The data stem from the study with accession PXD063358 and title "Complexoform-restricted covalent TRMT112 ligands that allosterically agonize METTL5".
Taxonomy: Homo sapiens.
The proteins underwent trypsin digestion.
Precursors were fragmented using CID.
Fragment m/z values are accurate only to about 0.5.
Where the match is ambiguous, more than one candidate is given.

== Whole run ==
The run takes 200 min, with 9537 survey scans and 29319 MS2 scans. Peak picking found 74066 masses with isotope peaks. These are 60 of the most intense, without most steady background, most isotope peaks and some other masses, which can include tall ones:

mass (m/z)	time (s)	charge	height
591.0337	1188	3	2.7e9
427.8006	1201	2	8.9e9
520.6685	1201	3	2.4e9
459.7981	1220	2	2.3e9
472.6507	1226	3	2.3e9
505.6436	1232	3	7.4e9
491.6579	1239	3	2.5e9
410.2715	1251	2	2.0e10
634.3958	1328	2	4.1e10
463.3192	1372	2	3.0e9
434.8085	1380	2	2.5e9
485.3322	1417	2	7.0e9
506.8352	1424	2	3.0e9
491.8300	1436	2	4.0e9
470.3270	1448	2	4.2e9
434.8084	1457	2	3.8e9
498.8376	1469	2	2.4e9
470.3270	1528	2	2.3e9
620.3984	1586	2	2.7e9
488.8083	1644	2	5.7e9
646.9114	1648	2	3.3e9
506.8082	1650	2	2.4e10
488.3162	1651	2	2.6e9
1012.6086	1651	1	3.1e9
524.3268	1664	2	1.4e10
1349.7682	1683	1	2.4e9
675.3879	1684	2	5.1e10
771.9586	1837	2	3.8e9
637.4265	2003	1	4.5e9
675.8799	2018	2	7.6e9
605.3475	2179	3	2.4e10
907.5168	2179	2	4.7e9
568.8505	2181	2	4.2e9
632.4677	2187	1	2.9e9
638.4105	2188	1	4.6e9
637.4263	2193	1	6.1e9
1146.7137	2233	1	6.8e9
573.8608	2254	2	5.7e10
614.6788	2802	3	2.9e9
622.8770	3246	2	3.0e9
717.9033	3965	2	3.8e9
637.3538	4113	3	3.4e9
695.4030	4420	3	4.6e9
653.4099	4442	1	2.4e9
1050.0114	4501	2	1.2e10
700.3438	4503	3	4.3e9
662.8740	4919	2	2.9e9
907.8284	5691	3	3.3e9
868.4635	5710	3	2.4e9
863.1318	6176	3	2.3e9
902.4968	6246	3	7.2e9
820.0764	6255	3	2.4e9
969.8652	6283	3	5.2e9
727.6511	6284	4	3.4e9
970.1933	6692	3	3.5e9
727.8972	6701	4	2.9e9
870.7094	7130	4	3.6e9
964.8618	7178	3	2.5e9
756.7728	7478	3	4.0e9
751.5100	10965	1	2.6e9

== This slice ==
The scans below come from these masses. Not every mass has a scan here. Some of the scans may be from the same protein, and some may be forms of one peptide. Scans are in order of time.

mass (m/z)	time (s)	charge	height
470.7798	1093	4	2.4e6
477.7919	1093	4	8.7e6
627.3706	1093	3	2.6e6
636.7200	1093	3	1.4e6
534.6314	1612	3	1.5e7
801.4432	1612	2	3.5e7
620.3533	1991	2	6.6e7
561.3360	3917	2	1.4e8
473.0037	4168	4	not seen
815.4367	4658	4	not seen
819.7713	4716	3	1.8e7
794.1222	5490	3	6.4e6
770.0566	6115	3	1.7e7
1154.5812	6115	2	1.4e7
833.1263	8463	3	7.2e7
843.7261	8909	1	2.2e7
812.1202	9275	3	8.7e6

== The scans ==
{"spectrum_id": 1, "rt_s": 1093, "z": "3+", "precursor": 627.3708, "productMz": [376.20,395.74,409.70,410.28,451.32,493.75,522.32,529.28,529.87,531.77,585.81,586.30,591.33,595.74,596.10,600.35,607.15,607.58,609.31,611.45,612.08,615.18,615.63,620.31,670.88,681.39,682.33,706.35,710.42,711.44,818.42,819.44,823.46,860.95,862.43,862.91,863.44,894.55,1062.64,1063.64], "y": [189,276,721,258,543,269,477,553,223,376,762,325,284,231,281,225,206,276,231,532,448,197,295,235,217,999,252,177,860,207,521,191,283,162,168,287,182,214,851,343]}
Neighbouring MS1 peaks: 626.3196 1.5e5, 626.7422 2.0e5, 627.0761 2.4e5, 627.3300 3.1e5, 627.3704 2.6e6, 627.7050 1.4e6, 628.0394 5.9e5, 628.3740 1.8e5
Assigned peaks:
m/z 451.32: y1 +K[TMTpro]
m/z 522.32: y2 +A
m/z 710.42: y4 +ST
m/z 823.46: y5 +I
m/z 894.55: y6 +A
m/z 1062.64: y8 +PA
m/z 531.77: y8 2+
m/z 600.35: y9 2+ +H
m/z 376.20: b1 +[TMTpro]-A
m/z 681.39: b4 +PAH
m/z 818.42: b5 +H
m/z 409.70: b5 2+
m/z 493.75: b7 2+ +PA
m/z 529.28: b8 2+ +A
m/z 585.81: b9 2+ +I
m/z 591.33: y9-H2O 2+
m/z 620.31: b10-H2O 2+
m/z 670.88: b11-H2O 2+
m/z 706.35: b12-H2O 2+
m/z 682.33: b4 13C
m/z 711.44: y4 13C
m/z 819.44: b5 13C
m/z 1063.64: y8 13C
Proposed sequence: [TMTpro]-APAHHPAAISTAK[TMTpro] (99%)

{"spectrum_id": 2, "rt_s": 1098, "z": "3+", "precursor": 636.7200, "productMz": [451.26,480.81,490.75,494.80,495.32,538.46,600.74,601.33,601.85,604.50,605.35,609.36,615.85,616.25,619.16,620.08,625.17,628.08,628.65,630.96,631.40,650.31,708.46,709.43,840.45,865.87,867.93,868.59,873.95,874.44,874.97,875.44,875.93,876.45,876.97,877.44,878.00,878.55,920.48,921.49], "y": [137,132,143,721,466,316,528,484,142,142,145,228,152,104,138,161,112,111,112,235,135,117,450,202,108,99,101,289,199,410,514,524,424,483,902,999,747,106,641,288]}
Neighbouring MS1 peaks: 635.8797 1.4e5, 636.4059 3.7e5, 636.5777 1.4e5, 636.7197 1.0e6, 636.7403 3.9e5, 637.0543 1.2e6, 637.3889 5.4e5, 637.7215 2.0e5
Assigned peaks:
m/z 451.26: y1 +K[TMTpro]
m/z 538.46: y2 +S
m/z 609.36: y3 +A
m/z 708.46: y4 +V
m/z 920.48: y6 +PD
m/z 494.80: b3 2+ +[TMTpro]-K[TMTpro]NH
m/z 600.74: b5 2+ +PD
m/z 650.31: b6 2+ +V
m/z 630.96: p-H2O 3+
m/z 921.49: y6 13C
Proposed sequence: [TMTpro]-K[TMTpro]NHPDVASK[TMTpro] (99%)

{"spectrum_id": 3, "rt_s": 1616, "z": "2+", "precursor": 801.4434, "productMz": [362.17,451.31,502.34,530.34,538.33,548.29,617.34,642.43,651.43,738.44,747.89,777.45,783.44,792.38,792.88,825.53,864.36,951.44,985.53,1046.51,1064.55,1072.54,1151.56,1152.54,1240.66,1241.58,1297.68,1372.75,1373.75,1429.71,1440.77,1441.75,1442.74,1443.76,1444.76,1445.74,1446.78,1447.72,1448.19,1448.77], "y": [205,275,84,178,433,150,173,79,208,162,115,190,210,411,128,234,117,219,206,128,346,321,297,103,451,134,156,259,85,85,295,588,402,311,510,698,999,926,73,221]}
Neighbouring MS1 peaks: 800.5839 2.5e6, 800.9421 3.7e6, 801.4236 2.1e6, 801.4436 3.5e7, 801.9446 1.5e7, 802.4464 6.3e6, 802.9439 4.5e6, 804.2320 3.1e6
Assigned peaks:
m/z 451.31: y1 +K[TMTpro]
m/z 538.33: y2 +S
m/z 651.43: y3 +L
m/z 738.44: y4 +S
m/z 825.53: y5 +S
m/z 985.53: y6 +C[Carbamidomethyl]
m/z 1072.54: y7 +S
m/z 1240.66: y9 +PA
m/z 362.17: b1 +[TMTpro]-G
m/z 530.34: b3 +PA
m/z 617.34: b4 +S
m/z 777.45: b5 +C[Carbamidomethyl]
m/z 864.36: b6 +S
m/z 951.44: b7 +S
m/z 1064.55: b8 +L
m/z 1151.56: b9 +S
m/z 1046.51: b8-H2O
m/z 502.34: a3
m/z 792.38: p-H2O 2+
m/z 1152.54: b9 13C
m/z 1241.58: y9 13C
Proposed sequence: [TMTpro]-GPASC[Carbamidomethyl]SSLSK[TMTpro] (99%)

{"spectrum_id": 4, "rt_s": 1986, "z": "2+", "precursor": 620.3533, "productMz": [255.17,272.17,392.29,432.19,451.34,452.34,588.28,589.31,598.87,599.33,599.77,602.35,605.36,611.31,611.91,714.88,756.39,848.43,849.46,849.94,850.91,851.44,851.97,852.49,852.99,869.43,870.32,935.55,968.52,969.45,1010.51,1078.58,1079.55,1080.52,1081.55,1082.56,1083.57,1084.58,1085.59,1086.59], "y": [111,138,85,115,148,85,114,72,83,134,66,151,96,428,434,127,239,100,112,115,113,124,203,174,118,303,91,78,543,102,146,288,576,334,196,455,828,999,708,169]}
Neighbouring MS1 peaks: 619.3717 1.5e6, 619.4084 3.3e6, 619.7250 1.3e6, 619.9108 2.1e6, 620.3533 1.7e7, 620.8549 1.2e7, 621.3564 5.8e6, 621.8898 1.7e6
Assigned peaks:
m/z 272.17: y2 +PR
m/z 848.43: y7
m/z 392.29: b1 +[TMTpro]-S
m/z 756.39: b4 +SYN
m/z 869.43: b5 +L
m/z 968.52: b6 +V
m/z 255.17: y2-NH3
m/z 851.44: b5-H2O
m/z 852.49: b5-NH3
m/z 451.34: a2
m/z 611.31: p-H2O 2+
m/z 870.32: b5 13C
m/z 969.45: b6 13C
Proposed sequence: [TMTpro]-SSYNLVPR (98%)

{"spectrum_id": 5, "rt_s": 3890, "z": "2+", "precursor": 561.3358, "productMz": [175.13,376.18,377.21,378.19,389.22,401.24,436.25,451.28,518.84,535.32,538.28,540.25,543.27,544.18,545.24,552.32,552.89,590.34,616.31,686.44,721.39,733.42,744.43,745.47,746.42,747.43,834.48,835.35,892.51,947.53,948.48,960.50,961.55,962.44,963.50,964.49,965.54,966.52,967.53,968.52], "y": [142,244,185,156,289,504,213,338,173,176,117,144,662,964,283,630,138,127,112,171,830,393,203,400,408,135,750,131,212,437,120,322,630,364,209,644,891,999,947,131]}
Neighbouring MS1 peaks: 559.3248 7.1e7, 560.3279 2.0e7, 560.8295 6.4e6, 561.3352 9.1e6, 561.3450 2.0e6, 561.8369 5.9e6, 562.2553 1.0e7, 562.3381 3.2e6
Assigned peaks:
m/z 175.13: y1 +R
m/z 401.24: y3 +LL
m/z 686.44: y6 +VGE
m/z 436.25: b1 +[TMTpro]-M
m/z 535.32: b2 +V
m/z 721.39: b4 +GE
m/z 834.48: b5 +L
m/z 947.53: b6 +L
m/z 552.32: p-H2O 2+
m/z 835.35: b5 13C
m/z 948.48: b6 13C
Proposed sequence: [TMTpro]-MVGELLR (95%)

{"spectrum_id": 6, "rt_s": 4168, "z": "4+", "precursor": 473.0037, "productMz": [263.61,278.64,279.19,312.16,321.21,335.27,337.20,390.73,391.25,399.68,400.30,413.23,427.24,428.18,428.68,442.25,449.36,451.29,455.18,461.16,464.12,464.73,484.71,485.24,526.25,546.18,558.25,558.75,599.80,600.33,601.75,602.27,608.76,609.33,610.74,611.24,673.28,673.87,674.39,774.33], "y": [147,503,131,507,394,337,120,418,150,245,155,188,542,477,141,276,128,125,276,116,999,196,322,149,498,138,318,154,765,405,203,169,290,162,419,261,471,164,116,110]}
Assigned peaks:
m/z 312.16: y2 +HR
m/z 427.24: y3 +D
m/z 526.25: y4 +V
m/z 263.61: y4 2+
m/z 673.28: y5 +F
m/z 337.20: y5 2+
m/z 774.33: y6 +T
m/z 461.16: y7 2+ +F
m/z 546.18: y9 2+ +GI
m/z 610.74: y10 2+ +E
m/z 442.25: b1 +[TMTpro]-H
m/z 278.64: b2 2+ +N
m/z 335.27: b3 2+ +I
m/z 399.68: b4 2+ +E
m/z 484.71: b6 2+ +GI
m/z 558.25: b7 2+ +F
m/z 608.76: b8 2+ +T
Proposed sequence: [TMTpro]-HNIEGIFTFVDHR (99%)

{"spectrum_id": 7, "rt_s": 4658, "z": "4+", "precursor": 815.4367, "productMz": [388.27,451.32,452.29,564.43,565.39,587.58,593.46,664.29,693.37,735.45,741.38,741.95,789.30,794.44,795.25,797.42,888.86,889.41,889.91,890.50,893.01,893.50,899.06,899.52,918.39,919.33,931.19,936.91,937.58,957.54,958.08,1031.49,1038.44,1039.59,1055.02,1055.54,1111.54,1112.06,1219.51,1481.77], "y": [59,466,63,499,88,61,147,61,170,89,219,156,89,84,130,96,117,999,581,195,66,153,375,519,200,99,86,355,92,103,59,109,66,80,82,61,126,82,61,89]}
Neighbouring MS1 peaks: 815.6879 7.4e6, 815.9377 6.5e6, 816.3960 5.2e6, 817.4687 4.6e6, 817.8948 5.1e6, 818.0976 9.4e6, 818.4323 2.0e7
Assigned peaks:
m/z 451.32: y1 +K[TMTpro]
m/z 564.43: y2 +L
m/z 693.37: y3 +E
m/z 1481.77: y10
m/z 957.54: y11 2+ +K[TMTpro]
m/z 1039.59: y12 2+ +Y
m/z 735.45: b5
m/z 1038.44: b8 +STD
m/z 889.41: b12 2+
m/z 1055.02: b15 2+ +PSF
m/z 1112.06: b16 2+ +L
m/z 918.39: y5-H2O
m/z 664.29: b11-H2O 2+
m/z 794.44: a6
m/z 741.38: y14 3+ or y10 2+
m/z 452.29: y1 13C
m/z 565.39: y2 13C
m/z 919.33: y5-H2O 13C
Proposed sequence: [TMTpro]-GTGNTSTDGSYK[TMTpro]PSFLTDQELK[TMTpro] (99%)

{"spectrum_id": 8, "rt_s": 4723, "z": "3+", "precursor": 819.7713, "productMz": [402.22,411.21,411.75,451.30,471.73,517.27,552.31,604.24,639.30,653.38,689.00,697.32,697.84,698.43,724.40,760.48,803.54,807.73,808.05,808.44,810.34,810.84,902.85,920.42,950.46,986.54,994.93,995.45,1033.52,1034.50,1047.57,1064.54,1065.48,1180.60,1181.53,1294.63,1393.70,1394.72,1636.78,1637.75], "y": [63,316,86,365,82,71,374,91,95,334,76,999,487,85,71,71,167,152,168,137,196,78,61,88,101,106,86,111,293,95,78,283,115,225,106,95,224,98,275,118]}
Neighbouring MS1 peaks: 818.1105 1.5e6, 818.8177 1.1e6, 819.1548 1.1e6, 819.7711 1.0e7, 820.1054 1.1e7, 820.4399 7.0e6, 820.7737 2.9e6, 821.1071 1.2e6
Assigned peaks:
m/z 451.30: y1 +K[TMTpro]
m/z 552.31: y2 +T
m/z 653.38: y3 +T
m/z 724.40: y4 +A
m/z 411.21: y5 2+ +P
m/z 950.46: y6 +E
m/z 1064.54: y7 +N
m/z 639.30: y9 2+ +NV
m/z 760.48: b4
m/z 920.42: b5 +C[Carbamidomethyl]
m/z 1033.52: b6 +I
m/z 517.27: b6 2+
m/z 1180.60: b7 +F
m/z 1294.63: b8 +N
m/z 1393.70: b9 +V
m/z 697.32: b9 2+
m/z 1636.78: b11 +NE
m/z 902.85: b13 2+ +PA
m/z 803.54: y5-H2O
m/z 402.22: y5-H2O 2+
m/z 1047.57: y7-NH3
m/z 994.93: b15-H2O 2+
m/z 810.34: b11-H2O 2+ or b11-NH3 2+
m/z 1034.50: b6 13C
m/z 1065.48: y7 13C
m/z 1181.53: b7 13C
m/z 1394.72: b9 13C
m/z 1637.75: b11 13C
Proposed sequence: [TMTpro]-INNNC[Carbamidomethyl]IFNVNEPATTK[TMTpro] (99%)

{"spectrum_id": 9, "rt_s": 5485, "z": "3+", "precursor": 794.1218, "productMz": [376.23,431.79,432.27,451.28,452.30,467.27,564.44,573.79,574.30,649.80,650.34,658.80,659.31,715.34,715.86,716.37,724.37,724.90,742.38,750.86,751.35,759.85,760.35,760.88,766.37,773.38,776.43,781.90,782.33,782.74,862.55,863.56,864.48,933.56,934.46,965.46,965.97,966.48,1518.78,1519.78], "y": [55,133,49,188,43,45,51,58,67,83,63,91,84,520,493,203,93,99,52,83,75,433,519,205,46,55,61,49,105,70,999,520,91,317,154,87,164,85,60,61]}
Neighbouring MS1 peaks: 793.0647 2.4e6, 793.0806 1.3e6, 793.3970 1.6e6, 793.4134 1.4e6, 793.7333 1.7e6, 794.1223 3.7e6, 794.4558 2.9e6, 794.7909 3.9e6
Assigned peaks:
m/z 451.28: y1 +K[TMTpro]
m/z 564.44: y2 +L
m/z 862.55: y5 +PSN
m/z 431.79: y5 2+
m/z 933.56: y6 +A
m/z 467.27: y6 2+
m/z 376.23: b1 +[TMTpro]-A
m/z 573.79: b9 2+
m/z 724.90: b12 2+ +STL
m/z 1518.78: b13 +A
m/z 760.35: b13 2+
m/z 965.97: b17 2+
m/z 766.37: y12-H2O 2+
m/z 658.80: b11-H2O 2+
m/z 715.34: b12-H2O 2+
m/z 750.86: b13-H2O 2+
m/z 452.30: y1 13C
m/z 863.56: y5 13C
m/z 934.46: y6 13C
m/z 1519.78: b13 13C
Proposed sequence: [TMTpro]-APLTSGIDSSTLAPSNLK[TMTpro] (90%)

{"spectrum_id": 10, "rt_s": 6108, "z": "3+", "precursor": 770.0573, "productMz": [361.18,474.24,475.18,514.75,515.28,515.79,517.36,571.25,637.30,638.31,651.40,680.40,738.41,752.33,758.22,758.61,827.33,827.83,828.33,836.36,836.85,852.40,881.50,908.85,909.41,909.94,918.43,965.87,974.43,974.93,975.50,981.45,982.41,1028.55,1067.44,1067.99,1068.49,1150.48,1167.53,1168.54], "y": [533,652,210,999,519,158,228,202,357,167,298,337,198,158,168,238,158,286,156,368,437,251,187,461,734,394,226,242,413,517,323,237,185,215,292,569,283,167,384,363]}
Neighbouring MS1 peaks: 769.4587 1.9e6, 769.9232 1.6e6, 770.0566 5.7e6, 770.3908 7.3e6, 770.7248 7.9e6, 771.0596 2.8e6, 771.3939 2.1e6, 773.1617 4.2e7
Assigned peaks:
m/z 361.18: y2 +WR
m/z 474.24: y3 +L
m/z 637.30: y4 +Y
m/z 738.41: y5 +T
m/z 852.40: y6 +N
m/z 981.45: y7 +E
m/z 1167.53: y9 +GE
m/z 517.36: b2 +[TMTpro]-VL
m/z 680.40: b3 +Y
m/z 881.50: b5 +SN
m/z 1028.55: b6 +M[Oxidation]
m/z 571.25: b7 2+ +L
m/z 836.85: b12 2+
m/z 918.43: b13 2+ +Y
m/z 974.93: b14 2+ +L
m/z 1067.99: b15 2+ +W
m/z 1150.48: y9-NH3
m/z 827.33: b12-H2O 2+
m/z 908.85: b13-H2O 2+
m/z 475.18: y3 13C
m/z 638.31: y4 13C
m/z 982.41: y7 13C
Proposed sequence: [TMTpro]-VLYSNM[Oxidation]LGEENTYLWR (99%)

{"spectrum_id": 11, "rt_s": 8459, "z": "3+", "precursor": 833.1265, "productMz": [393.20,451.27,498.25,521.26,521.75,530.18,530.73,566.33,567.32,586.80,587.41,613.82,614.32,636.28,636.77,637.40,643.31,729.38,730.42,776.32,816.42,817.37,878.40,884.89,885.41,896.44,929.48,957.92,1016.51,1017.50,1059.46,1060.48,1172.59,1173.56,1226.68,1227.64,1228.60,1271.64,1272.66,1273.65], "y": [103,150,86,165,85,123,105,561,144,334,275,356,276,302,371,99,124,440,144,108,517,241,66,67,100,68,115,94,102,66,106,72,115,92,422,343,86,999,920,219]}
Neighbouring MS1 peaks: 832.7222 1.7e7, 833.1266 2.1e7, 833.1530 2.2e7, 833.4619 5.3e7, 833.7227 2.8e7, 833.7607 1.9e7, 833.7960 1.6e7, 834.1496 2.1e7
Assigned peaks:
m/z 451.27: y1 +K[TMTpro]
m/z 566.33: y2 +D
m/z 729.38: y3 +Y
m/z 816.42: y4 +S
m/z 929.48: y5 +I
m/z 1016.51: y6 +S
m/z 1226.68: y8 +PI
m/z 613.82: y8 2+
m/z 896.44: b5
m/z 1059.46: b6 +Y
m/z 1172.59: b7 +L
m/z 586.80: b7 2+
m/z 1271.64: b8 +V
m/z 636.77: b8 2+
m/z 885.41: b13 2+
m/z 878.40: b5-H2O
m/z 567.32: y2 13C
m/z 730.42: y3 13C
m/z 817.37: y4 13C
m/z 1017.50: y6 13C
m/z 1060.48: b6 13C
m/z 1173.56: b7 13C
m/z 1227.64: y8 13C
m/z 1272.66: b8 13C
Proposed sequence: [TMTpro]-EVFDTYLVPISISYDK[TMTpro] (99%)

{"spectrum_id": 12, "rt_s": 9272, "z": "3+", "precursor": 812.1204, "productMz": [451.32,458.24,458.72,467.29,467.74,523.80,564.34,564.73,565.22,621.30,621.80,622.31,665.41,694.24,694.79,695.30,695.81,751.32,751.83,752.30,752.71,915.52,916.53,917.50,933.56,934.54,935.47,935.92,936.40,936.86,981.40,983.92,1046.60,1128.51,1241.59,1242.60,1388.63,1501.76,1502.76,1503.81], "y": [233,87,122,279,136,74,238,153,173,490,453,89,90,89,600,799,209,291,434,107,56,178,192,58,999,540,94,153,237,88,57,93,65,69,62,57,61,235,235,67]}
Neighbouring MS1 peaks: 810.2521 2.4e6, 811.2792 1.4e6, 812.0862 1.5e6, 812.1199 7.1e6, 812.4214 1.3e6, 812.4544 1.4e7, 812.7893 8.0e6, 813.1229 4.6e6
Assigned peaks:
m/z 451.32: y1 +K[TMTpro]
m/z 564.34: y2 +L
m/z 665.41: y3 +T
m/z 933.56: y6 +PGN
m/z 467.29: y6 2+
m/z 1046.60: y7 +L
m/z 523.80: y7 2+
m/z 981.40: b6
m/z 1128.51: b7 +F
m/z 564.73: b7 2+
m/z 1241.59: b8 +I
m/z 621.30: b8 2+
m/z 1388.63: b9 +F
m/z 695.30: b9 2+
m/z 1501.76: b10 +L
m/z 751.83: b10 2+
m/z 936.40: b14 2+
m/z 915.52: y6-H2O
m/z 916.53: y6-NH3
m/z 917.50: y6-NH3 13C
m/z 934.54: y6 13C
m/z 1242.60: b8 13C
m/z 1502.76: b10 13C
Proposed sequence: [TMTpro]-DVFADEFIFLPGNTLK[TMTpro] (99%)

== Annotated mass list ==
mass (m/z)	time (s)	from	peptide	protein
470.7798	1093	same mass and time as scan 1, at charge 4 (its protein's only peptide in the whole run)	[TMTpro]-APAHHPAAISTAK[TMTpro]	RRP12 (rests on one peptide)
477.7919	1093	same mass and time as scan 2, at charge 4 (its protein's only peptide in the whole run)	[TMTpro]-K[TMTpro]NHPDVASK[TMTpro]	GTSF1 (rests on one peptide)
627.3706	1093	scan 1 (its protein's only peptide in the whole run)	[TMTpro]-APAHHPAAISTAK[TMTpro]	RRP12 (rests on one peptide)
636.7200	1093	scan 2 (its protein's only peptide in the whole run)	[TMTpro]-K[TMTpro]NHPDVASK[TMTpro]	GTSF1 (rests on one peptide)
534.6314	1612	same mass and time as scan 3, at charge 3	[TMTpro]-GPASC[Carbamidomethyl]SSLSK[TMTpro]	ARHGEF6
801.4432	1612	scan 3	[TMTpro]-GPASC[Carbamidomethyl]SSLSK[TMTpro]	ARHGEF6
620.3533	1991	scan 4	[TMTpro]-SSYNLVPR	GNPAT
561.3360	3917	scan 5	[TMTpro]-MVGELLR	GNPAT
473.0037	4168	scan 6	[TMTpro]-HNIEGIFTFVDHR	ARNT
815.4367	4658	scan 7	[TMTpro]-GTGNTSTDGSYK[TMTpro]PSFLTDQELK[TMTpro]	ARNT
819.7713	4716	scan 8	[TMTpro]-INNNC[Carbamidomethyl]IFNVNEPATTK[TMTpro]	GNPAT
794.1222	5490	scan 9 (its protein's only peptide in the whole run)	[TMTpro]-APLTSGIDSSTLAPSNLK[TMTpro]	ZNF217 (rests on one peptide)
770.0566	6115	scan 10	[TMTpro]-VLYSNM[Oxidation]LGEENTYLWR	SLC25A3
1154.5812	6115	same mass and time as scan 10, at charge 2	[TMTpro]-VLYSNM[Oxidation]LGEENTYLWR	SLC25A3
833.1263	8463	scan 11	[TMTpro]-EVFDTYLVPISISYDK[TMTpro]	GNPAT
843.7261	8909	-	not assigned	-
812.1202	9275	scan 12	[TMTpro]-DVFADEFIFLPGNTLK[TMTpro]	GNPAT

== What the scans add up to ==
- Scans 4, 5, 8, 11 and 12: 5 peptides of Dihydroxyacetone phosphate acyltransferase (GNPAT, O15228). These scans cover residues 196-202, 271-286, 345-352, 519-534 and 646-661 of its 680 residues.
- Scans 6 and 7: 2 peptides of Aryl hydrocarbon receptor nuclear translocator (ARNT, P27540). These scans cover residues 144-165 and 367-379 of its 789 residues.